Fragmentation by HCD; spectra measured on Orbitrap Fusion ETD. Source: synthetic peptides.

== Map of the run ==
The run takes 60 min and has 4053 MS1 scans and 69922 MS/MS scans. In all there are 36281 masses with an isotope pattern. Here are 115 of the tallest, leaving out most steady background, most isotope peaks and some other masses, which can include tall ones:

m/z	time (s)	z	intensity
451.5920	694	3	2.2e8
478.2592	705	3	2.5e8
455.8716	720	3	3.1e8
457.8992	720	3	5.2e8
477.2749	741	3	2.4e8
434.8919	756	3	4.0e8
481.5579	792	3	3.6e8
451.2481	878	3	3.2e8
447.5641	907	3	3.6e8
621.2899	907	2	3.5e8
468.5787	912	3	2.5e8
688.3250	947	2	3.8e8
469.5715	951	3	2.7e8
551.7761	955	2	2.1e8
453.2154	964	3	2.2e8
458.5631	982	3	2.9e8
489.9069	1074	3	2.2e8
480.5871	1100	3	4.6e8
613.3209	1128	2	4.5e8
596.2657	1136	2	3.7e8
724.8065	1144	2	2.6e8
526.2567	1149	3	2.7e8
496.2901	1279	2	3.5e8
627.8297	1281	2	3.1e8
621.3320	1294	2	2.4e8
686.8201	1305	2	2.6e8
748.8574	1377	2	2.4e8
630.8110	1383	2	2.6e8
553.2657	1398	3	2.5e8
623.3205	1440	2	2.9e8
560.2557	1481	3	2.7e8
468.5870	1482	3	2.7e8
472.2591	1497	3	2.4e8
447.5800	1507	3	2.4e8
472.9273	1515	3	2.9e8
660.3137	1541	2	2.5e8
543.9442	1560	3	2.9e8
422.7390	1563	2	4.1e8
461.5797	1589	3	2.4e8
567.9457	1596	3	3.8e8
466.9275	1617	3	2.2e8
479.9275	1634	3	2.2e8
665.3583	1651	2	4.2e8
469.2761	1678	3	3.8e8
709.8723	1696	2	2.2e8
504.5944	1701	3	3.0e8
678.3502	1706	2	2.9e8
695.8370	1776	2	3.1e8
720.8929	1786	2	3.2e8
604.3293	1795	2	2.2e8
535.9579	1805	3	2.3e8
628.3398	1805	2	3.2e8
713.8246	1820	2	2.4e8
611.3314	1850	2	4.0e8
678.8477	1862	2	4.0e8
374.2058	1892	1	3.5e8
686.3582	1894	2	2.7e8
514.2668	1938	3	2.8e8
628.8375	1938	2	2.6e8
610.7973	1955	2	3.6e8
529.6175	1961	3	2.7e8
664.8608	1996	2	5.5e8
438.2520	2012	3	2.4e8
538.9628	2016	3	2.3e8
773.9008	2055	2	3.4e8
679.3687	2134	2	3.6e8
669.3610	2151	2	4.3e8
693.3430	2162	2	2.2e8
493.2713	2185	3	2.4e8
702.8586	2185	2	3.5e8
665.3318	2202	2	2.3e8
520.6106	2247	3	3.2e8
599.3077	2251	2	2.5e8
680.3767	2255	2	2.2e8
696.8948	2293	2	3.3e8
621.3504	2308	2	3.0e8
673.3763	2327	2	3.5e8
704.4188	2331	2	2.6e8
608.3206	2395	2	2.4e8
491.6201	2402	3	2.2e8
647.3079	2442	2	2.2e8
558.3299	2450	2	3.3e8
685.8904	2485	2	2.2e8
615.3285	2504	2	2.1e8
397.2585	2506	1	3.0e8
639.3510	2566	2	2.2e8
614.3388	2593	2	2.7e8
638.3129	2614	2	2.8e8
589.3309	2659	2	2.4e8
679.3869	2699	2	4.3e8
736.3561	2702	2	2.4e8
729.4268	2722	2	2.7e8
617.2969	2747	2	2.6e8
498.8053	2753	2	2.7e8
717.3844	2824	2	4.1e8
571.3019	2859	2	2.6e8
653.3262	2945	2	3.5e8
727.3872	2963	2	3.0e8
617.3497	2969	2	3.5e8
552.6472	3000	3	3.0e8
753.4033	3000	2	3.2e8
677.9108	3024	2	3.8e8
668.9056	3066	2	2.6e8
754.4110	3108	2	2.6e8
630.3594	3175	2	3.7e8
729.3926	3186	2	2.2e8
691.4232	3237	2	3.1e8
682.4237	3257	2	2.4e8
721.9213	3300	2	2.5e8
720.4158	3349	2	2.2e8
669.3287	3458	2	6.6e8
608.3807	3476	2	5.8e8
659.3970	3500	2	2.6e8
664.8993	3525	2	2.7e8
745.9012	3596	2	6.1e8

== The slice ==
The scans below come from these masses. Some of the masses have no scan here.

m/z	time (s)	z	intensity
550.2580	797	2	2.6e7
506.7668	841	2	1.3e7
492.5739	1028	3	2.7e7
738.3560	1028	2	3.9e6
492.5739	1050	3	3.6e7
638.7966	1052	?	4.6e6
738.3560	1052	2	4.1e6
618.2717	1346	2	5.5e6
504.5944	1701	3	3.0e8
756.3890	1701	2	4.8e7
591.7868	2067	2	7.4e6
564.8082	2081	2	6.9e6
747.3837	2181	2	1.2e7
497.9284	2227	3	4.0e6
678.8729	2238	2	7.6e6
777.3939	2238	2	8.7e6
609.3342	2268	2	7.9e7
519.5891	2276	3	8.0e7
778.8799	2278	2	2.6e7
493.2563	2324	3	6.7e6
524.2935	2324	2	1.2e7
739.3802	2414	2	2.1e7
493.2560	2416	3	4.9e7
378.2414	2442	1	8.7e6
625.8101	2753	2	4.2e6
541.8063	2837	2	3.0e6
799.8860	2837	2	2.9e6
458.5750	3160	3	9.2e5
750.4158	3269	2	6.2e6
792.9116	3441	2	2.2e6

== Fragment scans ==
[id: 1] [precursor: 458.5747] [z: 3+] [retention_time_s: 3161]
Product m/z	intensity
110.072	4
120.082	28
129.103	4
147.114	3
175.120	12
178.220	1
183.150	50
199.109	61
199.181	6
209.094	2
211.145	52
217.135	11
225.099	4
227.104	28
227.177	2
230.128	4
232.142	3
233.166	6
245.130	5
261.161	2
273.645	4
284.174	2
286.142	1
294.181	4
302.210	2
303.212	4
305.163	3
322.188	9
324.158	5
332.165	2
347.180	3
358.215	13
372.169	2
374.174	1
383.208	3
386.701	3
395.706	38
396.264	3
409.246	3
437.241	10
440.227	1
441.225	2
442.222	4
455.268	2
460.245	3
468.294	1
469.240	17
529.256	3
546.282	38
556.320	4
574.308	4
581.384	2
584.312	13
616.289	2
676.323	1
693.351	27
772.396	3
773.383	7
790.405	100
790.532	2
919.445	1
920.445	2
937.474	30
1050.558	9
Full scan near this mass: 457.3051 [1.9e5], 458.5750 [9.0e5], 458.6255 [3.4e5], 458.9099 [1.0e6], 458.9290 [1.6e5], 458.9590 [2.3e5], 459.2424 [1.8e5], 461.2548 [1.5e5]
Top candidate: PEPLFPFSHFR
Confidence in the match: almost certain
Close rivals: none
Assigned peaks: [(790.405, "y6"), (199.109, "a2"), (211.145, "int(PL)"), (183.150, "int(PL-CO)"), (395.706, "y6++"), (546.282, "y4"), (937.474, "y7"), (227.104, "b2"), (120.082, "imm F"), (693.351, "y5"), (469.240, "y7++"), (584.312, "b5"), (358.215, "int(PLF)"), (175.120, "y1"), (217.135, "int(FP-CO)"), (437.241, "b4"), (1050.558, "y8"), (322.188, "y2"), (773.383, "y6-NH3"), (233.166, "int(LF-CO)"), (245.130, "int(FP)"), (324.158, "b3"), (225.099, "int(SH)"), (110.072, "imm H"), (442.222, "y3-NH3"), (230.128, "y3++"), (273.645, "y4++"), (574.308, "y9++"), (556.320, "a5"), (386.701, "y6-H2O++"), (347.180, "y5++"), (409.246, "a4"), (383.208, "y9+++"), (529.256, "y4-NH3"), (772.396, "y6-H2O"), (305.163, "y2-NH3"), (616.289, "int(PFSHF)"), (372.169, "int(FSH)"), (332.165, "int(PFS)"), (209.094, "b2-H2O"), (455.268, "int(PLFP)"), (261.161, "int(LF)"), (920.445, "y7-NH3"), (676.323, "y5-NH3")]

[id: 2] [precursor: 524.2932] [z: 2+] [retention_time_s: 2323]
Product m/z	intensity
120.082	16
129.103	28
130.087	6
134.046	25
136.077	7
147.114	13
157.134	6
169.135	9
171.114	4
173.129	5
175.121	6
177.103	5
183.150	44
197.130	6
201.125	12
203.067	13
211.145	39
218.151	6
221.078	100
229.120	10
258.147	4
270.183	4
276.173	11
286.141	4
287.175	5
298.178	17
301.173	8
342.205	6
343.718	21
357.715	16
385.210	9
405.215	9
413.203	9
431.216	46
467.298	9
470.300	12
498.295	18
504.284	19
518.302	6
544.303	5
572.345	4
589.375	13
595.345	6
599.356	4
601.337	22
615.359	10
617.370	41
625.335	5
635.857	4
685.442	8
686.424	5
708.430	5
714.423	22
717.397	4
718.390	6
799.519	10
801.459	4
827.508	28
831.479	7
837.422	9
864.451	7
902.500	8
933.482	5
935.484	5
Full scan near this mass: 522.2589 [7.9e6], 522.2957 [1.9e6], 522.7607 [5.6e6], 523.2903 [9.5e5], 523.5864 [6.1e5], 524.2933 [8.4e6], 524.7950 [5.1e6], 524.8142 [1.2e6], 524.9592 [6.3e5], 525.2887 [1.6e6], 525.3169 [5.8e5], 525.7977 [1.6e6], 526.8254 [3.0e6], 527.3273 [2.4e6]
Top candidate: FKEVIPISD
Confidence in the match: almost certain
Close rivals: none
Assigned peaks: [(221.078, "y2"), (431.216, "y4"), (183.150, "int(IP-CO)"), (617.370, "b5"), (211.145, "int(IP)"), (827.508, "b7"), (134.046, "y1"), (714.423, "b6"), (504.284, "b4"), (298.178, "int(PIS)"), (357.715, "b6++"), (120.082, "imm F"), (589.375, "a5"), (203.067, "y2-H2O"), (201.125, "int(IS)"), (470.300, "int(KEVI)"), (276.173, "b2"), (799.519, "a7"), (229.120, "int(EV)"), (405.215, "b3"), (413.203, "y4-H2O"), (342.205, "int(EVI)"), (544.303, "y5"), (686.424, "a6"), (173.129, "int(IS-CO)"), (258.147, "int(KE)"), (599.356, "b5-H2O")]

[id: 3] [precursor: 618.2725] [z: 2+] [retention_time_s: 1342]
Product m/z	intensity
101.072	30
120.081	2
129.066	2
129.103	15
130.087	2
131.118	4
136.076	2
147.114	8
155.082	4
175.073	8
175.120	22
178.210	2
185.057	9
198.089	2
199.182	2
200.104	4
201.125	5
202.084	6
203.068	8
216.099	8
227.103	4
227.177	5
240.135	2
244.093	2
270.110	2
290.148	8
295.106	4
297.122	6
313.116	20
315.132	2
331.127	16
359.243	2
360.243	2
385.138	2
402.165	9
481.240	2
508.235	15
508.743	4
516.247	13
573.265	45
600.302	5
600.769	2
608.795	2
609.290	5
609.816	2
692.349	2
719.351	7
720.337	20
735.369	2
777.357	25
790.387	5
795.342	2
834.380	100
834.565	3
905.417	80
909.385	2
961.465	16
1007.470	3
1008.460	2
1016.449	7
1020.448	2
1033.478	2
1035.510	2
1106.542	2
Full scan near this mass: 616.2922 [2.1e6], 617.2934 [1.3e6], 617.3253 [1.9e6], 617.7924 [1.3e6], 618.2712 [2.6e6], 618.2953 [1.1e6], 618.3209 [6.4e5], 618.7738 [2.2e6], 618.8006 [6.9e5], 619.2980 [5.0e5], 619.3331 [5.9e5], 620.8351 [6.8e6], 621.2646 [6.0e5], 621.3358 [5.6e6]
Top candidate: SQDAGGFGPEDR
Confidence in the match: almost certain
Close rivals: none
Assigned peaks: [(834.380, "y8"), (905.417, "y9"), (573.265, "y5"), (101.072, "imm Q"), (777.357, "y7"), (175.120, "y1"), (313.116, "b3-H2O"), (720.337, "y6"), (331.127, "b3"), (516.247, "y4"), (402.165, "b4"), (290.148, "y2"), (216.099, "b2"), (155.082, "int(GP)"), (227.103, "int(PE)"), (120.081, "imm F"), (244.093, "int(QD)"), (1020.448, "y10"), (129.066, "int(AG)"), (198.089, "b2-H2O"), (315.132, "int(QDA)"), (385.138, "b4-NH3")]

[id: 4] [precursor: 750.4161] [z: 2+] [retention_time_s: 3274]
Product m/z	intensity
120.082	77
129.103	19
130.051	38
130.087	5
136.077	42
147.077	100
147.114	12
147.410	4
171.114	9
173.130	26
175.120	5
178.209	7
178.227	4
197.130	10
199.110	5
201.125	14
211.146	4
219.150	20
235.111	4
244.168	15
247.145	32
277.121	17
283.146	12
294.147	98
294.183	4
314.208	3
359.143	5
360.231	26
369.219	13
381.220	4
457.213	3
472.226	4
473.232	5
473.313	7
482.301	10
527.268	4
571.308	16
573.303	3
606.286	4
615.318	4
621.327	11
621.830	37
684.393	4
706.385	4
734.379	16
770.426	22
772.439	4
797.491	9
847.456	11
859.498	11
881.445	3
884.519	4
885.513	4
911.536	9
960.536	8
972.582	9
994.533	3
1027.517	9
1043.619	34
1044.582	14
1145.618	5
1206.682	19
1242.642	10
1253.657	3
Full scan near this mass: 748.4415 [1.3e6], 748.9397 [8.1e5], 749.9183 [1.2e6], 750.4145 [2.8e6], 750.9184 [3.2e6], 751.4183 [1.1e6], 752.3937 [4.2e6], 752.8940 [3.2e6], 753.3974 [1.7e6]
Top candidate: VFLLKEELAYFQ
Confidence in the match: almost certain
Close rivals: none
Assigned peaks: [(147.077, "y1"), (294.147, "y2"), (120.082, "imm F"), (136.077, "imm Y"), (130.051, "y1-NH3"), (1043.619, "b9"), (247.145, "b2"), (360.231, "b3"), (219.150, "a2"), (1206.682, "b10"), (277.121, "y2-NH3"), (859.498, "b7"), (1027.517, "y8"), (972.582, "b8"), (473.313, "b4"), (235.111, "int(AY)"), (457.213, "y3")]

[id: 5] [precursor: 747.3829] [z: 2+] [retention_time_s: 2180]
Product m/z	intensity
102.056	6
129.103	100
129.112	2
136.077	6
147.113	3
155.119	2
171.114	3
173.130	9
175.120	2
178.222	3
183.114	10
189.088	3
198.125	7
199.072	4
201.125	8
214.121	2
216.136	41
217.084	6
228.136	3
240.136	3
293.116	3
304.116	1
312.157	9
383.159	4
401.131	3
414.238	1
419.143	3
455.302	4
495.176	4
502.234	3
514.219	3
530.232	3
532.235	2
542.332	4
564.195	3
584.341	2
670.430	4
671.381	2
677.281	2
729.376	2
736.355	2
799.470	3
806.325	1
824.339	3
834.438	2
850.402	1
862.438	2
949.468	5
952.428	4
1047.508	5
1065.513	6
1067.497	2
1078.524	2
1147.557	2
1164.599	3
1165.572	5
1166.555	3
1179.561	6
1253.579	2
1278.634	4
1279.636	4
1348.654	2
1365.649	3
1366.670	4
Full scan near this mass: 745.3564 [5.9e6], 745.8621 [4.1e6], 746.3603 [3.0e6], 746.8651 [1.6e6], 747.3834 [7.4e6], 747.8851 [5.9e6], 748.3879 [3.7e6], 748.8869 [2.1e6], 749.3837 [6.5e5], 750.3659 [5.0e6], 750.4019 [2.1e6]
Top candidate: LSESDYEKLNVS(-18.01)K
Confidence in the match: highly likely
Close rivals: none
Assigned peaks: [(129.103, "y1-H2O"), (216.136, "y2"), (183.114, "b2-H2O"), (312.157, "b3-H2O"), (173.130, "a2"), (201.125, "b2"), (198.125, "y2-H2O"), (1065.513, "b9"), (217.084, "int(SE)"), (102.056, "imm E"), (1179.561, "b10"), (136.077, "imm Y"), (1047.508, "b9-H2O"), (542.332, "y5"), (1279.636, "b11 isotope"), (199.072, "int(SE-H2O)"), (670.430, "y6"), (455.302, "int(KLNV)"), (1278.634, "b11"), (952.428, "b8"), (495.176, "int(ESDY)"), (799.470, "y7"), (1164.599, "y10"), (419.143, "int(SESD)"), (189.088, "int(SE-CO)"), (824.339, "b7"), (514.219, "b5-H2O"), (147.113, "y1"), (293.116, "int(YE)"), (228.136, "int(LN)"), (677.281, "b6-H2O"), (1147.557, "y10-NH3"), (214.121, "int(NV)"), (532.235, "b5"), (304.116, "int(SES)"), (806.325, "b7-H2O")]

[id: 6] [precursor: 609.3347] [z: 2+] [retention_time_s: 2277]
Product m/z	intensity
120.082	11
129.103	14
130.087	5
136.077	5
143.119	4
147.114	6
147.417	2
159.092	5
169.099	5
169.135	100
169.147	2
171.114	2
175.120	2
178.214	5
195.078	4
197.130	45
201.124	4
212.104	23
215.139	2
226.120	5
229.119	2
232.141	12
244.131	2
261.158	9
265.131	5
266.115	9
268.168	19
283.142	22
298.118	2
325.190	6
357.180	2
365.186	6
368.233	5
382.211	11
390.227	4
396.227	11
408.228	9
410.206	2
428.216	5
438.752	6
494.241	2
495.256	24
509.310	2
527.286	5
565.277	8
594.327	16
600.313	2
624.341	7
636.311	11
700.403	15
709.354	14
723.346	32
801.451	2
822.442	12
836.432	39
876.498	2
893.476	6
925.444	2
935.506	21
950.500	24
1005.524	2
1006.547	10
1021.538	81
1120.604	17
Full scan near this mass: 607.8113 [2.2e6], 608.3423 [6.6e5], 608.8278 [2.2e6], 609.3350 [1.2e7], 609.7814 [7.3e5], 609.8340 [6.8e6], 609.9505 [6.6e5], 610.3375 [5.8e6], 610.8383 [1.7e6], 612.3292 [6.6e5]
Top candidate: PVAGALDVSFNK
Confidence in the match: almost certain
Close rivals: none
Assigned peaks: [(169.135, "a2"), (1021.538, "y10"), (197.130, "b2"), (950.500, "y9"), (495.256, "y4"), (268.168, "b3"), (1120.604, "y11"), (594.327, "y5"), (709.354, "y6"), (129.103, "y1-H2O"), (822.442, "y7"), (396.227, "b5"), (120.082, "imm F"), (408.228, "y3"), (261.158, "y2"), (624.341, "b7"), (147.114, "y1"), (325.190, "b4"), (893.476, "y8"), (368.233, "a5"), (130.087, "y1-NH3"), (143.119, "int(VA-CO)"), (201.124, "int(LD-CO)"), (509.310, "b6"), (171.114, "int(VA)"), (229.119, "int(LD)"), (357.180, "int(GALD)"), (244.131, "y2-NH3")]

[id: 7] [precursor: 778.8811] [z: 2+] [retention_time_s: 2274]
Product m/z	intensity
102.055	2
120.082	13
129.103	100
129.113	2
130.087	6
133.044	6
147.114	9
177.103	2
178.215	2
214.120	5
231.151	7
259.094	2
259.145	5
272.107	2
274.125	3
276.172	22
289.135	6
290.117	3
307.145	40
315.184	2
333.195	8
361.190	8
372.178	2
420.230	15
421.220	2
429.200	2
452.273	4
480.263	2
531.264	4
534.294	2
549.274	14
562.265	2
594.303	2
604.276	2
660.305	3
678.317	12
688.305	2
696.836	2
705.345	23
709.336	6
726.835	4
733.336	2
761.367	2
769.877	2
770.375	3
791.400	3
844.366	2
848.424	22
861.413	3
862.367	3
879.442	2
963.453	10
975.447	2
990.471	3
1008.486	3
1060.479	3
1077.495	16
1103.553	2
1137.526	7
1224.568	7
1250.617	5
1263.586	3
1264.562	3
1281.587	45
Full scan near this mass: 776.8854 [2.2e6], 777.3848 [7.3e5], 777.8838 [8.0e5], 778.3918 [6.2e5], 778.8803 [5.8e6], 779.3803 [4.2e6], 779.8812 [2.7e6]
Top candidate: FKGFNDGLEELC(+57.02)K
Confidence in the match: almost certain
Close rivals: none
Assigned peaks: [(129.103, "y1-H2O"), (1281.587, "y11"), (307.145, "y2"), (705.345, "y12++"), (276.172, "b2"), (848.424, "y7"), (1077.495, "y9"), (420.230, "y3"), (549.274, "y4"), (120.082, "imm F"), (678.317, "y5"), (963.453, "y8"), (147.114, "y1"), (333.195, "b3"), (1137.526, "b10"), (1224.568, "y10"), (133.044, "imm C(cam)"), (130.087, "y1-NH3"), (289.135, "y2-H2O"), (709.336, "b6"), (1250.617, "b11"), (259.145, "b2-NH3"), (531.264, "y4-H2O"), (452.273, "a4"), (1008.486, "b9"), (990.471, "b9-H2O"), (1263.586, "y11-H2O"), (290.117, "y2-NH3"), (1264.562, "y11-NH3"), (274.125, "int(LC(+57.02))"), (791.400, "y6"), (660.305, "y5-H2O"), (770.375, "p-H2O++ isotope"), (259.094, "int(EE)"), (315.184, "b3-H2O"), (879.442, "b8"), (769.877, "p-H2O++"), (372.178, "int(LEE)"), (604.276, "y10-NH3++"), (429.200, "int(GLEE)"), (102.055, "imm E"), (480.263, "b4"), (594.303, "b5")]

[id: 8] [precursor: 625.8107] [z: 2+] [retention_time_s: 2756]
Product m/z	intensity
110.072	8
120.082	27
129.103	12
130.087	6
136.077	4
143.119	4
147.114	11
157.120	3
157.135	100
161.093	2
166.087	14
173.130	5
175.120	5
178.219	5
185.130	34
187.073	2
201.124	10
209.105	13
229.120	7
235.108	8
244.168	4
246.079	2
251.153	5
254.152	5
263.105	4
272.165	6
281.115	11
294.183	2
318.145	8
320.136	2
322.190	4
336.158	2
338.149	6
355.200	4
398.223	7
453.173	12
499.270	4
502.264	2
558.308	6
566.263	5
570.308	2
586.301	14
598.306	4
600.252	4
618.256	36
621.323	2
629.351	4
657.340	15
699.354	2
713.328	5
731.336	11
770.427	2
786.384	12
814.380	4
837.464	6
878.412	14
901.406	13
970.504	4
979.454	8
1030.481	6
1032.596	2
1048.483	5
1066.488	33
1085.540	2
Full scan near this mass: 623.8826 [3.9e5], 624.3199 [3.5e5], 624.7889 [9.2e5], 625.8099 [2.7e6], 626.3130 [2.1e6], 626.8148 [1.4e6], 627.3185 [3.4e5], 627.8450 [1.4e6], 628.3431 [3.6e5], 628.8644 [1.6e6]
Top candidate: ALSTFIHAEDF
Confidence in the match: almost certain
Close rivals: none
Assigned peaks: [(157.135, "a2"), (618.256, "y5"), (185.130, "b2"), (1066.488, "y9"), (120.082, "imm F"), (166.087, "y1"), (878.412, "y7"), (209.105, "int(HA)"), (453.173, "int(HAED)"), (731.336, "y6"), (281.115, "y2"), (201.124, "int(LS)"), (110.072, "imm H"), (979.454, "y8"), (318.145, "int(STF-H2O)"), (398.223, "int(FIH)"), (272.165, "b3"), (338.149, "int(HAE)"), (254.152, "b3-H2O"), (173.130, "int(LS-CO)"), (713.328, "y6-H2O"), (1048.483, "y9-H2O"), (251.153, "int(IH)"), (355.200, "b4-H2O"), (970.504, "b9"), (244.168, "a3"), (263.105, "y2-H2O"), (499.270, "int(TFIH)"), (322.190, "int(IHA)"), (600.252, "y5-H2O"), (336.158, "int(STF)"), (320.136, "int(HAE-H2O)"), (1085.540, "b10"), (770.427, "b7"), (502.264, "b5-H2O")]

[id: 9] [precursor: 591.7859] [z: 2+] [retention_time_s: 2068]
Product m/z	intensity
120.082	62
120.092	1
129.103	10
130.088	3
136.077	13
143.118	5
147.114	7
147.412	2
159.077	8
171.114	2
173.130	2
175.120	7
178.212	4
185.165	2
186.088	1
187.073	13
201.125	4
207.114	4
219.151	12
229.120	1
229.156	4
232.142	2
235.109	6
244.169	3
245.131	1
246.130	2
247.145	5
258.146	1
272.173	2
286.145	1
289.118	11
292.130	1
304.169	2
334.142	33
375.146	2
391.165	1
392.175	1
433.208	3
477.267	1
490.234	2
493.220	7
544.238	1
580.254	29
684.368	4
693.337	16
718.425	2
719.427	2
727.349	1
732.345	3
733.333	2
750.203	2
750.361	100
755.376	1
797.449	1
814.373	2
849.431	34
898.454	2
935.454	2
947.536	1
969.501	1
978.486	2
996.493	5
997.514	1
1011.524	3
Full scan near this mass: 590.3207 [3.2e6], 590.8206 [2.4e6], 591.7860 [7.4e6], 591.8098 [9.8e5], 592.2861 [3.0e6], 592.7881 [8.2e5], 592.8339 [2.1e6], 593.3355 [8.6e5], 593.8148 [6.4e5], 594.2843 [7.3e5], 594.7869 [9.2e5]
Top candidate: DAFVGLSTC(+57.02)GR
Confidence in the match: almost certain
Close rivals: none
Assigned peaks: [(750.361, "y7"), (120.082, "imm F"), (849.431, "y8"), (334.142, "b3"), (580.254, "y5"), (693.337, "y6"), (187.073, "b2"), (219.151, "int(FV-CO)"), (159.077, "a2"), (493.220, "y4"), (175.120, "y1"), (143.118, "int(GL-CO)"), (996.493, "y9"), (247.145, "int(FV)"), (201.125, "int(LS)"), (433.208, "b4"), (732.345, "y7-H2O"), (171.114, "int(GL)"), (733.333, "y7-NH3"), (375.146, "y3-NH3"), (173.130, "int(LS-CO)"), (490.234, "b5"), (304.169, "int(FVG)"), (232.142, "y2"), (978.486, "y9-H2O"), (258.146, "int(GLS)"), (392.175, "y3")]

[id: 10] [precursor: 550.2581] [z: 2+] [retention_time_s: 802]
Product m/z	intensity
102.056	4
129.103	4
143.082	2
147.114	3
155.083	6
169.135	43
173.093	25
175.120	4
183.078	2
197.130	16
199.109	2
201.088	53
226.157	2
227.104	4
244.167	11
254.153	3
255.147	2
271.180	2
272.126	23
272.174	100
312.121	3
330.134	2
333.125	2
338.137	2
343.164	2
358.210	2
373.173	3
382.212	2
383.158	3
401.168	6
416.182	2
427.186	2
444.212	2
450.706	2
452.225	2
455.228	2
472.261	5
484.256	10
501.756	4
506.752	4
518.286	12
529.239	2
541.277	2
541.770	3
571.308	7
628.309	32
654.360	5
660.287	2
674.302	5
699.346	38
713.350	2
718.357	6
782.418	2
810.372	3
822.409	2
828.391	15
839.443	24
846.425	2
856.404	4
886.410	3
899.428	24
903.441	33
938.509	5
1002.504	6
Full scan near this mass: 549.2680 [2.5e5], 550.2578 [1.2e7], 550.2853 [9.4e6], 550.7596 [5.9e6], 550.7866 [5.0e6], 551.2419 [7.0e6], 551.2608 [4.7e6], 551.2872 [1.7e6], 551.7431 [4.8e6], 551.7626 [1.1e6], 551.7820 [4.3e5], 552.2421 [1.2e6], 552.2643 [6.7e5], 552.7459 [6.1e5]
Top candidate: AEAEAGSPRPD
Confidence in the match: almost certain
Close rivals: none
Assigned peaks: [(201.088, "b2"), (699.346, "y7"), (628.309, "y6"), (173.093, "a2"), (899.428, "y9"), (272.126, "b3"), (828.391, "y8"), (484.256, "y4"), (401.168, "b4"), (102.056, "imm E"), (383.158, "b4-H2O"), (312.121, "int(EAE-H2O)"), (373.173, "a4"), (810.372, "y8-H2O"), (183.078, "b2-H2O"), (330.134, "int(EAE)")]

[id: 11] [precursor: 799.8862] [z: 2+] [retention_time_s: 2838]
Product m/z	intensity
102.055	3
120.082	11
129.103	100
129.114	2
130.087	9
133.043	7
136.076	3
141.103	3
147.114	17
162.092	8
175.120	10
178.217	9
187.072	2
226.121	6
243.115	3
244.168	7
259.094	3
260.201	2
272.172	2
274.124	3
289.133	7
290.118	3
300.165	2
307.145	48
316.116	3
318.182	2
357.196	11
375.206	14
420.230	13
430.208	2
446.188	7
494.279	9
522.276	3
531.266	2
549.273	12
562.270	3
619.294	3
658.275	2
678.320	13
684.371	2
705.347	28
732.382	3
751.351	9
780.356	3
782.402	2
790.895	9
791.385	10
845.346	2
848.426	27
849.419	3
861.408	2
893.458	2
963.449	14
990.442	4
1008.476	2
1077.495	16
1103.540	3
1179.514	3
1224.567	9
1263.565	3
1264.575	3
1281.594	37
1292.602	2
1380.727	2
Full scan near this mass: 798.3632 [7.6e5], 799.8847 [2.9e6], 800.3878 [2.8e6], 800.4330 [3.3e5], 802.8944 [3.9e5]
Against scan 7, the neutral mass is about 42.01 Da heavier. Recurring here: that scan's y4, y5, y7, y8, y9, y10, y11 and y12++. Shifted by that mass: scan 7's b2 to 318.182, b3 to 375.206, b4 to 522.276, b6 to 751.351.
Top candidate: (+42.01)-FKGFNDGLEELC(+57.02)K
Confidence in the match: highly likely
Close rivals: none
Assigned peaks: [(129.103, "y1-H2O"), (307.145, "y2"), (1281.594, "y11"), (705.347, "y12++"), (848.426, "y7"), (147.114, "y1"), (1077.495, "y9"), (963.449, "y8"), (375.206, "b3"), (420.230, "y3"), (678.320, "y5"), (549.273, "y4"), (120.082, "imm F"), (357.196, "b3-H2O"), (1224.567, "y10"), (130.087, "y1-NH3"), (494.279, "a4"), (751.351, "b6"), (162.092, "a1"), (133.043, "imm C(cam)"), (289.133, "y2-H2O"), (849.419, "y7 isotope"), (102.055, "imm E"), (259.094, "int(EE)"), (274.124, "int(LC(+57.02))"), (290.118, "y2-NH3"), (1264.575, "y11-NH3"), (1263.565, "y11-H2O"), (619.294, "b5-NH3"), (522.276, "b4"), (531.266, "y4-H2O"), (318.182, "b2")]

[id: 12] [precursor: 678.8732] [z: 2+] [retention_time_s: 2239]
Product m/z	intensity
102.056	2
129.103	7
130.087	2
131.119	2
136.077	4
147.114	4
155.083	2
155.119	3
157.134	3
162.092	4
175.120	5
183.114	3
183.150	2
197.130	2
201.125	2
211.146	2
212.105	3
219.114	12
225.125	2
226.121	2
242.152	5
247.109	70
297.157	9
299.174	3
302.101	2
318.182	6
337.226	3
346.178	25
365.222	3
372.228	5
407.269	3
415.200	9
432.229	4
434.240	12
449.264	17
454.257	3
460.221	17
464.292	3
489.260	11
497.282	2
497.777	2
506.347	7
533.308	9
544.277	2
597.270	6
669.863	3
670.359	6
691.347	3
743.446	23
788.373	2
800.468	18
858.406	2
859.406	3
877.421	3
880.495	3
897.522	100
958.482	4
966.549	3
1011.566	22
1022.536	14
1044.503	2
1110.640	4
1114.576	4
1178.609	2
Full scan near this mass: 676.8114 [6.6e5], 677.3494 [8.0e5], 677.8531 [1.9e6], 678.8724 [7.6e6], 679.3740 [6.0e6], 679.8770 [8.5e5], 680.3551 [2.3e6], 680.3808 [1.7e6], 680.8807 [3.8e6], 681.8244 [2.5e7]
Top candidate: (+26.02)-YGVNPGPIVGTTR
Confidence in the match: highly likely
Close rivals: none
Assigned peaks: [(897.522, "y9"), (247.109, "b2"), (346.178, "b3"), (743.446, "y7"), (1011.566, "y10"), (800.468, "y8"), (460.221, "b4"), (449.264, "y9++"), (219.114, "a2"), (434.240, "y4"), (533.308, "y5"), (318.182, "a3"), (670.359, "p-NH3++"), (597.270, "b6-NH3"), (372.228, "y7++"), (175.120, "y1"), (1110.640, "y11"), (136.077, "imm Y"), (162.092, "a1"), (432.229, "a4"), (365.222, "int(PGPI)"), (880.495, "y9-NH3"), (212.105, "int(NP)"), (669.863, "p-H2O++"), (464.292, "int(PGPIV)"), (155.083, "int(PG)"), (211.146, "int(PI)"), (497.777, "y10-NH3++"), (183.150, "int(PI-CO)"), (497.282, "y10-H2O++")]

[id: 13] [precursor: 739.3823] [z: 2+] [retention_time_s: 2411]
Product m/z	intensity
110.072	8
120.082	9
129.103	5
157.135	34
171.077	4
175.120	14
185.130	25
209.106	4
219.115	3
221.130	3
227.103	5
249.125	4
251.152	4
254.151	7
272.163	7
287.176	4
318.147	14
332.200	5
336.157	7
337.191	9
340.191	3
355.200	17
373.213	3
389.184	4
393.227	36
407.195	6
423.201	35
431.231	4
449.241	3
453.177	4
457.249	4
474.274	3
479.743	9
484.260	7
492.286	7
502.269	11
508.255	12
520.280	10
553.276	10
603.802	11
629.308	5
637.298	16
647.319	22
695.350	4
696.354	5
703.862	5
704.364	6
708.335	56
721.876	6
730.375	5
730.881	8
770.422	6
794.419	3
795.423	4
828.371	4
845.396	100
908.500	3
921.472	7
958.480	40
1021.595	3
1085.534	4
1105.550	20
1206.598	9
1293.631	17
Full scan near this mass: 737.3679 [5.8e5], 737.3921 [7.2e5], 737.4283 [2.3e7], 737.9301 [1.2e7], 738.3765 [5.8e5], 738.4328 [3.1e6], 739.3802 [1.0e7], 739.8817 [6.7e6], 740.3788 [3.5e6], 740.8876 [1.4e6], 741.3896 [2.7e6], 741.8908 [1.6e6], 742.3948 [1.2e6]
Against scan 8, the neutral mass is about 227.14 Da heavier. Recurring here: that scan's b2, b3, b7 and b10. Moved by the same mass: that scan's y1 to 393.227 (y3 here), y2 to 508.255 (y4 here), y5 to 845.396 (y7 here), y6 to 958.480 (y8 here), y7 to 1105.550 (y9 here).
Top candidate: ALSTFIHAEDFAR
Confidence in the match: almost certain
Close rivals: none
Assigned peaks: [(845.396, "y7"), (708.335, "y6"), (958.480, "y8"), (393.227, "y3"), (423.201, "y7++"), (157.135, "a2"), (185.130, "b2"), (647.319, "y11++"), (1105.550, "y9"), (355.200, "b4-H2O"), (1293.631, "y11"), (637.298, "y5"), (175.120, "y1"), (318.147, "int(STF-H2O)"), (508.255, "y4"), (502.269, "b5-H2O"), (603.802, "y10++"), (520.280, "b5"), (553.276, "y9++"), (1206.598, "y10"), (479.743, "y8++"), (120.082, "imm F"), (110.072, "imm H"), (730.881, "p-H2O++ isotope"), (254.151, "b3-H2O"), (492.286, "a5"), (272.163, "b3"), (336.157, "int(STF)"), (770.422, "b7"), (704.364, "y12++ isotope"), (730.375, "p-H2O++"), (703.862, "y12++"), (1085.534, "b10"), (251.152, "int(IH)"), (828.371, "y7-NH3"), (453.177, "int(HAED)"), (249.125, "int(TF)"), (695.350, "y12-NH3++"), (209.106, "int(HA)"), (373.213, "b4"), (219.115, "int(FA)"), (449.241, "int(LSTF)"), (221.130, "int(TF-CO)")]

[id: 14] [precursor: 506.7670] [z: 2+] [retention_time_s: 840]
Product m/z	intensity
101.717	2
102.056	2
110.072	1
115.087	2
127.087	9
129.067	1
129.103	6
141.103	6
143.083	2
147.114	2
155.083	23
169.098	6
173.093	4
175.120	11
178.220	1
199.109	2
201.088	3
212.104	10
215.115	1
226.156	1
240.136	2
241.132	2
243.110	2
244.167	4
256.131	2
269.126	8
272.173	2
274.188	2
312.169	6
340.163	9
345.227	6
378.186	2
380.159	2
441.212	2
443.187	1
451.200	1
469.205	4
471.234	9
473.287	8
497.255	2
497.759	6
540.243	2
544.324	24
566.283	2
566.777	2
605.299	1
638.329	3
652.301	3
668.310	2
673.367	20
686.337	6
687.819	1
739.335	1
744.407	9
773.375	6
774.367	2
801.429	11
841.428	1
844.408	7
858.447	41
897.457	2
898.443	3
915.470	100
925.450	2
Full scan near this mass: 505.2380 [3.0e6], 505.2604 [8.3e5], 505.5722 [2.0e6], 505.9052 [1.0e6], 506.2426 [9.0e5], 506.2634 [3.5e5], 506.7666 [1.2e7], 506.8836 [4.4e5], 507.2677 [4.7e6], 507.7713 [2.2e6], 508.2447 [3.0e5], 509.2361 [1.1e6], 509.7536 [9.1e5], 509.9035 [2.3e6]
Top candidate: PGGGAEAQAVR
Confidence in the match: almost certain
Close rivals: none
Assigned peaks: [(915.470, "y10"), (858.447, "y9"), (544.324, "y5"), (155.083, "b2"), (673.367, "y6"), (801.429, "y8"), (175.120, "y1"), (212.104, "b3"), (744.407, "y7"), (127.087, "a2"), (340.163, "b5"), (269.126, "b4"), (473.287, "y4"), (312.169, "a5"), (345.227, "y3"), (497.759, "p-H2O++"), (469.205, "b6"), (173.093, "int(AE-CO)"), (201.088, "int(AE)"), (898.443, "y10-NH3"), (274.188, "y2"), (540.243, "b7"), (243.110, "int(GGGA)"), (441.212, "a6"), (668.310, "b8"), (897.457, "y10-H2O"), (241.132, "a4"), (102.056, "imm E"), (739.335, "b9"), (451.200, "b6-H2O"), (841.428, "y9-NH3"), (129.067, "int(GA)")]

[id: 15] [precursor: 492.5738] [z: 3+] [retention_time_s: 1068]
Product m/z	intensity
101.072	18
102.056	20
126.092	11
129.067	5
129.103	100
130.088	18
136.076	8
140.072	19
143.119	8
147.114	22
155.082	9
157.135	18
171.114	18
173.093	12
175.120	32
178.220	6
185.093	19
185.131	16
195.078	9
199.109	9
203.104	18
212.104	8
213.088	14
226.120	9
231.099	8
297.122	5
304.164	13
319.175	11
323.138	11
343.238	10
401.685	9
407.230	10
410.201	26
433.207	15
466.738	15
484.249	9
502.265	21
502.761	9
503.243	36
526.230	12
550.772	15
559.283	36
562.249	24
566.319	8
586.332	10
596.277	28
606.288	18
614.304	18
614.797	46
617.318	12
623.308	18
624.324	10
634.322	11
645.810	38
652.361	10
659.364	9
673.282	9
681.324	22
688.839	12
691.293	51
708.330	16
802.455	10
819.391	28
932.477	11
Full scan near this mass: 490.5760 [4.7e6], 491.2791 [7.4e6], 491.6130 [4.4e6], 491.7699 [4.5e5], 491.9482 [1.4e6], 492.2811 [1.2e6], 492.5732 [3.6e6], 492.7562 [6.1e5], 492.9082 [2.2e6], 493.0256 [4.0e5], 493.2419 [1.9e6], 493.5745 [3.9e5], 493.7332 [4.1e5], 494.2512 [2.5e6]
Top candidate: ETQNALKEEEER
Confidence in the match: almost certain
Close rivals: none
Assigned peaks: [(691.293, "y5"), (614.797, "y10-NH3++"), (559.283, "y9++"), (175.120, "y1"), (819.391, "y6"), (410.201, "y6++"), (562.249, "y4"), (502.265, "y8++"), (102.056, "a1"), (157.135, "int(AL-CO)"), (101.072, "imm Q"), (614.304, "y10-H2O++"), (203.104, "a2"), (623.308, "y10++"), (185.131, "int(AL)"), (433.207, "y3"), (466.738, "y7++"), (550.772, "y9-NH3++"), (213.088, "b2-H2O"), (304.164, "y2"), (526.230, "b5-H2O"), (932.477, "y7"), (673.282, "y5-H2O"), (502.761, "y8++ isotope"), (401.685, "y6-NH3++"), (231.099, "b2")]

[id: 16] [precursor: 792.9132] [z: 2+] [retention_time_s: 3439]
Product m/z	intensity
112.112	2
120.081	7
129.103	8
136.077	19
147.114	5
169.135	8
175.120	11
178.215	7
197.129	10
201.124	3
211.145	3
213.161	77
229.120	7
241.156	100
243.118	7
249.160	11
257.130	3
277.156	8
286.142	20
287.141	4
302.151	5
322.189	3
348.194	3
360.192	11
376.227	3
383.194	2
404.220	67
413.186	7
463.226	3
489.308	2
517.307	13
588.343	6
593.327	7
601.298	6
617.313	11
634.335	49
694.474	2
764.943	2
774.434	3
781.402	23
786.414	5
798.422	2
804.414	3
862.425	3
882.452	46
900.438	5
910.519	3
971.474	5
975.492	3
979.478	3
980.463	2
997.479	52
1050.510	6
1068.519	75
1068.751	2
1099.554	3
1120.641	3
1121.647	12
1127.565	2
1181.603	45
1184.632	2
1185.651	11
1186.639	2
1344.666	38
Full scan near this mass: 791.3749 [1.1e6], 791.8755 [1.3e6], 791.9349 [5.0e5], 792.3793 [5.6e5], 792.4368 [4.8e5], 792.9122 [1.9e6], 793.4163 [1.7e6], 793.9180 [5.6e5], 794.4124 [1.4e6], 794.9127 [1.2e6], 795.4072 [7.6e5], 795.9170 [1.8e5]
Top candidate: (+26.02)-TLYLADTFPTNFR
Confidence in the match: highly likely
Close rivals: none
Assigned peaks: [(241.156, "b2"), (213.161, "a2"), (1068.519, "y9"), (404.220, "b3"), (997.479, "y8"), (634.335, "y5"), (882.452, "y7"), (1181.603, "y10"), (1344.666, "y11"), (781.402, "y6"), (136.077, "imm Y"), (517.307, "b4"), (617.313, "y5-NH3"), (249.160, "int(LY-CO)"), (175.120, "y1"), (277.156, "int(LY)"), (120.081, "imm F"), (588.343, "b5"), (1050.510, "y9-H2O"), (786.414, "b7-H2O"), (804.414, "b7"), (322.189, "y2"), (979.478, "y8-H2O"), (348.194, "int(YLA)"), (376.227, "a3"), (463.226, "int(YLAD)"), (489.308, "a4")]

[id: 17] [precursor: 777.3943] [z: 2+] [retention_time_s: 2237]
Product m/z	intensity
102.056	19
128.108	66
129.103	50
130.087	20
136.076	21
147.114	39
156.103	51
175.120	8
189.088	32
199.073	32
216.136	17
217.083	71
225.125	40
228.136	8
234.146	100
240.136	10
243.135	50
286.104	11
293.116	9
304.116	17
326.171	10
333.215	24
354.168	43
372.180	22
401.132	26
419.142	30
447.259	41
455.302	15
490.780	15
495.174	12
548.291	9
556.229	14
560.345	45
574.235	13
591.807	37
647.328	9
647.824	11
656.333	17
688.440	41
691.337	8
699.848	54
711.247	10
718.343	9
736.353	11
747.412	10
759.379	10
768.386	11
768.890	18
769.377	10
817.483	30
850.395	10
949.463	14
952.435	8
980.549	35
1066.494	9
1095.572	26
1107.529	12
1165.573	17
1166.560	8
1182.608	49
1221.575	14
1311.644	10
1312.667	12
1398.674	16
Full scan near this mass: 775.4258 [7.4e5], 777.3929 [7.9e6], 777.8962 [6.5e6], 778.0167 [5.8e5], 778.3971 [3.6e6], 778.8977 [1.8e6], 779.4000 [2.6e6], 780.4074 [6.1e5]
Top candidate: (+42.01)-LSESDYEKLNVSK
Confidence in the match: highly likely
Close rivals: none
Assigned peaks: [(234.146, "y2"), (217.083, "int(SE)"), (128.108, "a1"), (699.848, "y12++"), (156.103, "b1"), (243.135, "b2"), (129.103, "y1-H2O"), (1182.608, "y10"), (560.345, "y5"), (354.168, "b3-H2O"), (447.259, "y4"), (688.440, "y6"), (225.125, "b2-H2O"), (147.114, "y1"), (591.807, "y10++"), (980.549, "y8"), (199.073, "int(SE-H2O)"), (189.088, "int(SE-CO)"), (419.142, "int(SESD)"), (817.483, "y7"), (1095.572, "y9"), (333.215, "y3"), (372.180, "b3"), (136.076, "imm Y"), (130.087, "y1-NH3"), (102.056, "imm E"), (768.890, "p-H2O++ isotope"), (304.116, "int(SES)"), (216.136, "y2-H2O"), (656.333, "y11++"), (1165.573, "y10-NH3"), (1398.674, "y12"), (455.302, "int(KLNV)"), (490.780, "y8++"), (556.229, "b5-H2O"), (1221.575, "b10"), (574.235, "b5"), (495.174, "int(ESDY)"), (1312.667, "y11 isotope"), (1107.529, "b9"), (286.104, "int(SES-H2O)"), (647.824, "y11-H2O++ isotope"), (768.386, "p-H2O++"), (1311.644, "y11"), (647.328, "y11-H2O++"), (293.116, "int(YE)"), (548.291, "y9++"), (1166.560, "y10-NH3 isotope"), (691.337, "y12-NH3++"), (228.136, "int(LN)")]

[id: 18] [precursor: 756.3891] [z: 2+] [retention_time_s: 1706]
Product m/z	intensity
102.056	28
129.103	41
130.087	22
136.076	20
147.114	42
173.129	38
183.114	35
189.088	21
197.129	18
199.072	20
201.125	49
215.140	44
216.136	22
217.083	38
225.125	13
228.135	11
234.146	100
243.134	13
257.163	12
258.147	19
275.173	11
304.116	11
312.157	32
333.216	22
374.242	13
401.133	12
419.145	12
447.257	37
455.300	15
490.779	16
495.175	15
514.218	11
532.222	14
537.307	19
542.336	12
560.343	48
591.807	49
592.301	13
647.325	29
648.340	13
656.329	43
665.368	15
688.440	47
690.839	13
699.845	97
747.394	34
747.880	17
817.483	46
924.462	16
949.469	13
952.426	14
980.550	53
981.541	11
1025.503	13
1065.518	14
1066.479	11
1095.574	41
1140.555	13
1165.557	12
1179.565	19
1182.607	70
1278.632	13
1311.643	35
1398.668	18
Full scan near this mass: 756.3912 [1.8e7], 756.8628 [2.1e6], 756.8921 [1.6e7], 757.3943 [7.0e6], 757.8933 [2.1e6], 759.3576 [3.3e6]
Against scan 5, this peptide measures about 18.01 Da heavier. Recurring here: scan 5's b2, b8, b9, b10, b11 and y1. Moved by the same mass: that scan's y2 to 234.146, y5 to 560.343, y6 to 688.440, y7 to 817.483, y10 to 1182.607.
Top candidate: LSESDYEKLNVSK
Confidence in the match: almost certain
Close rivals: none
Assigned peaks: [(234.146, "y2"), (699.845, "y12++"), (1182.607, "y10"), (980.550, "y8"), (591.807, "y10++"), (201.125, "b2"), (560.343, "y5"), (688.440, "y6"), (817.483, "y7"), (656.329, "y11++"), (147.114, "y1"), (129.103, "y1-H2O"), (1095.574, "y9"), (217.083, "int(SE)"), (173.129, "a2"), (447.257, "y4"), (183.114, "b2-H2O"), (1311.643, "y11"), (312.157, "b3-H2O"), (647.325, "y11-H2O++"), (102.056, "imm E"), (130.087, "y1-NH3"), (216.136, "y2-H2O"), (333.216, "y3"), (189.088, "int(SE-CO)"), (136.076, "imm Y"), (199.072, "int(SE-H2O)"), (1179.565, "b10"), (258.147, "int(EK)"), (747.880, "p-NH3++"), (490.779, "y8++"), (455.300, "int(KLNV)"), (495.175, "int(ESDY)"), (952.426, "b8"), (1065.518, "b9"), (1278.632, "b11"), (592.301, "y10++ isotope"), (690.839, "y12-H2O++"), (419.145, "int(SESD)"), (542.336, "y5-H2O"), (981.541, "y8 isotope"), (304.116, "int(SES)"), (228.135, "int(LN)"), (514.218, "b5-H2O")]

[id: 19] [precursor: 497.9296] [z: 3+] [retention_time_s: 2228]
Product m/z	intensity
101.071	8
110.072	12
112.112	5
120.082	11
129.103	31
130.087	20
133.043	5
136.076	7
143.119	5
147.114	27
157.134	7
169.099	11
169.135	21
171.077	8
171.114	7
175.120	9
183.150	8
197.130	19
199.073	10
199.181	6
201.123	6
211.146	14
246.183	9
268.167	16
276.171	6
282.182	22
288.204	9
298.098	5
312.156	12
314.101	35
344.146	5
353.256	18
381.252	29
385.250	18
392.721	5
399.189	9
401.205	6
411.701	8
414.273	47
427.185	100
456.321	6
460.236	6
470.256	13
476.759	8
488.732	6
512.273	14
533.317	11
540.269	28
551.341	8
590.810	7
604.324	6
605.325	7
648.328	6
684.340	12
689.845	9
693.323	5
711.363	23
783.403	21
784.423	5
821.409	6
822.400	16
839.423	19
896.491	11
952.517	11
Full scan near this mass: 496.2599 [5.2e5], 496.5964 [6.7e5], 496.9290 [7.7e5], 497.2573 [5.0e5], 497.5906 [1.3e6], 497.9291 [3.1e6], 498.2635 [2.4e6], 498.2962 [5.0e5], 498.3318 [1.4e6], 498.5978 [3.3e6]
Top candidate: (+26.02)-LGDDLLQC(+57.02)HPAVK
Confidence in the match: highly likely
Close rivals: none
Assigned peaks: [(427.185, "b4"), (414.273, "y4"), (129.103, "y1-H2O"), (540.269, "b5"), (147.114, "y1"), (711.363, "y6"), (169.135, "a2"), (130.087, "y1-NH3"), (839.423, "y7"), (197.130, "b2"), (822.400, "y7-NH3"), (268.167, "int(PAV)"), (512.273, "a5"), (470.256, "int(DLLQ)"), (110.072, "imm H"), (312.156, "b3"), (169.099, "int(PA)"), (952.517, "y8"), (246.183, "y2"), (399.189, "a4"), (411.701, "y7-NH3++"), (101.071, "imm Q"), (476.759, "y8++"), (171.114, "int(AV)"), (590.810, "y10++"), (648.328, "y11++"), (276.171, "y5++"), (298.098, "int(C(+57.02)H)"), (143.119, "int(AV-CO)"), (133.043, "imm C(cam)"), (112.112, "a1"), (344.146, "int(DDL)")]

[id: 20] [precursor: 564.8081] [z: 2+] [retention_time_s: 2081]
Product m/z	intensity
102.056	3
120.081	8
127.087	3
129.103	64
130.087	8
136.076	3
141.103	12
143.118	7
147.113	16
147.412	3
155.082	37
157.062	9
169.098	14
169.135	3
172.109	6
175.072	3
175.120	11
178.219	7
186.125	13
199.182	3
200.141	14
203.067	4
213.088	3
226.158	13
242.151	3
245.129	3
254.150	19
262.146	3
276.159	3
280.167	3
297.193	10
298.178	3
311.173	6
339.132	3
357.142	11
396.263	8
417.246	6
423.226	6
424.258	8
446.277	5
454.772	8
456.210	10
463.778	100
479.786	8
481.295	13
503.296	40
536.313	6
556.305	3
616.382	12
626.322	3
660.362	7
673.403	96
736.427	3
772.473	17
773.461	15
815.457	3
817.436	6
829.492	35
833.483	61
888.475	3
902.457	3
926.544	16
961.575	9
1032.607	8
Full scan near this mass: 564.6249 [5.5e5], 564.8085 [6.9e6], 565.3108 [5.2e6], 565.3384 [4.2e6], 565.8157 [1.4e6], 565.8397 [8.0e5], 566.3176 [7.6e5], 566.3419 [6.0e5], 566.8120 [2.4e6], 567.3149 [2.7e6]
Top candidate: SDPGVGLGALSR
Confidence in the match: almost certain
Close rivals: none
Assigned peaks: [(463.778, "y10++"), (673.403, "y7"), (503.296, "y5"), (155.082, "int(PG)"), (829.492, "y9"), (254.150, "int(PGV)"), (772.473, "y8"), (926.544, "y10"), (616.382, "y6"), (357.142, "b4"), (175.120, "y1"), (456.210, "b5"), (424.258, "int(PGVGL)"), (454.772, "y10-H2O++"), (311.173, "int(PGVG)"), (446.277, "y4"), (203.067, "b2"), (339.132, "b4-H2O"), (242.151, "int(LGA)"), (626.322, "b7"), (175.072, "a2"), (127.087, "int(PG-CO)"), (245.129, "y2-NH3"), (213.088, "int(DP)")]

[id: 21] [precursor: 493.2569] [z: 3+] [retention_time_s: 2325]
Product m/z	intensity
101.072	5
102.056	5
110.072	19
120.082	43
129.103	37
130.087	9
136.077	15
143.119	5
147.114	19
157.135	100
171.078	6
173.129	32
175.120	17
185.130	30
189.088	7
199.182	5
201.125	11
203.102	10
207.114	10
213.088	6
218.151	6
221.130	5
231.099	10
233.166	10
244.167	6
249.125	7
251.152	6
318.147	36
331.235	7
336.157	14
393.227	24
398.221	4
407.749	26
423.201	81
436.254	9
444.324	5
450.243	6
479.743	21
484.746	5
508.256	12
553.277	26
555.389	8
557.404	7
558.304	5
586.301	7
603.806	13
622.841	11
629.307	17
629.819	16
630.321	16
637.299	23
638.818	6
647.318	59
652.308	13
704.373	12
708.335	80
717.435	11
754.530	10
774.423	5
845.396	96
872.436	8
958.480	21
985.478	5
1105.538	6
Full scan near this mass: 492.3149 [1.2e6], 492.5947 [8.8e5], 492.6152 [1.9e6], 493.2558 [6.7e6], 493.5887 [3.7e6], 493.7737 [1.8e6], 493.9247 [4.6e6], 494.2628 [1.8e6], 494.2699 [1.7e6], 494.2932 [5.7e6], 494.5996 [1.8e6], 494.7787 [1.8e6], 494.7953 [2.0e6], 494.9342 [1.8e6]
The same neutral mass as scan 13, at another charge. Shared peaks include scan 13's y6, y7, y7++, y8, y8++, y9++, y10++ and y11++.
Top candidate: ALSTFIHAEDFAR
Confidence in the match: almost certain
Close rivals: none
Assigned peaks: [(157.135, "a2"), (845.396, "y7"), (423.201, "y7++"), (708.335, "y6"), (647.318, "y11++"), (120.082, "imm F"), (318.147, "int(STF-H2O)"), (173.129, "int(LS-CO)"), (185.130, "b2"), (553.277, "y9++"), (393.227, "y3"), (637.299, "y5"), (958.480, "y8"), (479.743, "y8++"), (110.072, "imm H"), (175.120, "y1"), (336.157, "int(STF)"), (603.806, "y10++"), (508.256, "y4"), (201.125, "int(LS)"), (249.125, "int(TF)"), (189.088, "int(ST)"), (171.078, "int(ST-H2O)"), (251.152, "int(IH)"), (244.167, "a3"), (221.130, "int(TF-CO)"), (102.056, "imm E"), (398.221, "int(FIH)")]

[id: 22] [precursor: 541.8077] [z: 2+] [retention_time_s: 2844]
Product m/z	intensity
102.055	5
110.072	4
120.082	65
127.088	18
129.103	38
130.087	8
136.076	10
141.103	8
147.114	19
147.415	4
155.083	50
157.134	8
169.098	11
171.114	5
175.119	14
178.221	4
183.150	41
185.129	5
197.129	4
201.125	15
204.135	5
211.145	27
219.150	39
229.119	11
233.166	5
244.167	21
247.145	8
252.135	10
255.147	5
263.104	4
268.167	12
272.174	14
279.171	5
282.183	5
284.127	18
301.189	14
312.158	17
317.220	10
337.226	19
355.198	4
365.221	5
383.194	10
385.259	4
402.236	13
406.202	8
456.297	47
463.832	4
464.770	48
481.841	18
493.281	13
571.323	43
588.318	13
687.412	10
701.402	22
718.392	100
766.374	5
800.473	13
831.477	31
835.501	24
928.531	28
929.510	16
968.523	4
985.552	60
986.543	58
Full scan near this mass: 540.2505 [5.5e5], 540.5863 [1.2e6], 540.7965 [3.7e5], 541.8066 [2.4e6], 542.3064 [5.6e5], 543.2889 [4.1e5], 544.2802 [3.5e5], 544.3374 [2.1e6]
Top candidate: PGPLFDALPR
Confidence in the match: almost certain
Close rivals: none
Assigned peaks: [(718.392, "y6"), (120.082, "imm F"), (985.552, "y9"), (986.543, "y9 isotope"), (155.083, "b2"), (464.770, "y8++"), (456.297, "y4"), (571.323, "y5"), (183.150, "int(PL-CO)"), (831.477, "y7"), (928.531, "y8"), (211.145, "int(PL)"), (337.226, "a4"), (127.088, "a2"), (272.174, "y2"), (175.119, "y1"), (493.281, "y9++"), (268.167, "int(GPL)"), (252.135, "b3"), (157.134, "int(AL-CO)"), (185.129, "int(AL)"), (365.221, "b4"), (282.183, "int(ALP)"), (255.147, "y2-NH3"), (385.259, "y3"), (263.104, "int(FD)"), (968.523, "y9-NH3")]

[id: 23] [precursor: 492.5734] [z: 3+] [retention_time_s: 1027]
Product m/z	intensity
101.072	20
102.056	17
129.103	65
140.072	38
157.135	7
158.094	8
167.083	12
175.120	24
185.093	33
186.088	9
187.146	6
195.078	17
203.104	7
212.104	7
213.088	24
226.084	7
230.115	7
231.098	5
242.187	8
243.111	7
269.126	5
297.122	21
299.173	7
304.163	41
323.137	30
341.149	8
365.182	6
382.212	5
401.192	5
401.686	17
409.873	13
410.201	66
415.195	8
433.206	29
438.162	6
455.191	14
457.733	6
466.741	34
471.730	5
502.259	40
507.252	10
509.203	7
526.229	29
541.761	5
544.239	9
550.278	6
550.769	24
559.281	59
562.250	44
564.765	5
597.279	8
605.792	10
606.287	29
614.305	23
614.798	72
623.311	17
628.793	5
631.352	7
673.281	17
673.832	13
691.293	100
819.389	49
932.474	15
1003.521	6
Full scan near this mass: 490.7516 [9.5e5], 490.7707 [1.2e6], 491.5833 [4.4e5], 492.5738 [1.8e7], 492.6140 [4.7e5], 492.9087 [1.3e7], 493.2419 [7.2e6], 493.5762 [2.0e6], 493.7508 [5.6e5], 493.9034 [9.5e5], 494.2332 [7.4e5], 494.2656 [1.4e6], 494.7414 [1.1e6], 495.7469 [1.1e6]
Same precursor as scan 15. The peaks in common include scan 15's y5, y6, y6++, y7, y7++, y8++, y9++ and y10++.
Top candidate: ETQNALKEEEER
Confidence in the match: almost certain
Close rivals: none
Assigned peaks: [(691.293, "y5"), (614.798, "y10-NH3++"), (410.201, "y6++"), (559.281, "y9++"), (819.389, "y6"), (562.250, "y4"), (304.163, "y2"), (502.259, "y8++"), (466.741, "y7++"), (433.206, "y3"), (526.229, "b5-H2O"), (213.088, "b2-H2O"), (550.769, "y9-NH3++"), (175.120, "y1"), (614.305, "y10-H2O++"), (101.072, "imm Q"), (102.056, "a1"), (623.311, "y10++"), (673.281, "y5-H2O"), (401.686, "y6-NH3++"), (932.474, "y7"), (455.191, "b4-H2O"), (673.832, "y11++"), (544.239, "b5"), (186.088, "int(NA)"), (242.187, "int(LK)"), (158.094, "y1-NH3"), (341.149, "b3-H2O"), (415.195, "y3-H2O"), (203.104, "a2"), (299.173, "int(NAL)"), (212.104, "int(TQ-H2O)"), (230.115, "int(TQ)"), (243.111, "int(QN)"), (550.278, "y9-H2O++"), (457.733, "b8++"), (401.192, "y6-H2O++"), (231.098, "b2")]

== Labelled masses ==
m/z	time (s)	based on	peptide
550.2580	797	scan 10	AEAEAGSPRPD
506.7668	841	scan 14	PGGGAEAQAVR
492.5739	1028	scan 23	ETQNALKEEEER
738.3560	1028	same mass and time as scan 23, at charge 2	ETQNALKEEEER
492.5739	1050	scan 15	ETQNALKEEEER
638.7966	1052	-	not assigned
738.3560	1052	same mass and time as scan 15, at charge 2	ETQNALKEEEER
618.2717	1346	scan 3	SQDAGGFGPEDR
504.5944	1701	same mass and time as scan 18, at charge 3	LSESDYEKLNVSK
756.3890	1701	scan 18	LSESDYEKLNVSK
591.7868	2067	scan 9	DAFVGLSTC(+57.02)GR
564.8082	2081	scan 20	SDPGVGLGALSR
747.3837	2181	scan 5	LSESDYEKLNVS(-18.01)K
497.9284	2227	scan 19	(+26.02)-LGDDLLQC(+57.02)HPAVK
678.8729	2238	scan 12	(+26.02)-YGVNPGPIVGTTR
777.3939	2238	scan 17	(+42.01)-LSESDYEKLNVSK
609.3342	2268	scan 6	PVAGALDVSFNK
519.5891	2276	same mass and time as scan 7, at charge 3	FKGFNDGLEELC(+57.02)K
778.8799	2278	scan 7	FKGFNDGLEELC(+57.02)K
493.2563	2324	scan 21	ALSTFIHAEDFAR
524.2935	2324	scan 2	FKEVIPISD
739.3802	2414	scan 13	ALSTFIHAEDFAR
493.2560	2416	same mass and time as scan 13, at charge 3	ALSTFIHAEDFAR
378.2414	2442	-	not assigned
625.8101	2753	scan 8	ALSTFIHAEDF
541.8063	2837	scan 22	PGPLFDALPR
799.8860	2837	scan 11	(+42.01)-FKGFNDGLEELC(+57.02)K
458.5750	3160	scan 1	PEPLFPFSHFR
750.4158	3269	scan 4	VFLLKEELAYFQ
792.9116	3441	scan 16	(+26.02)-TLYLADTFPTNFR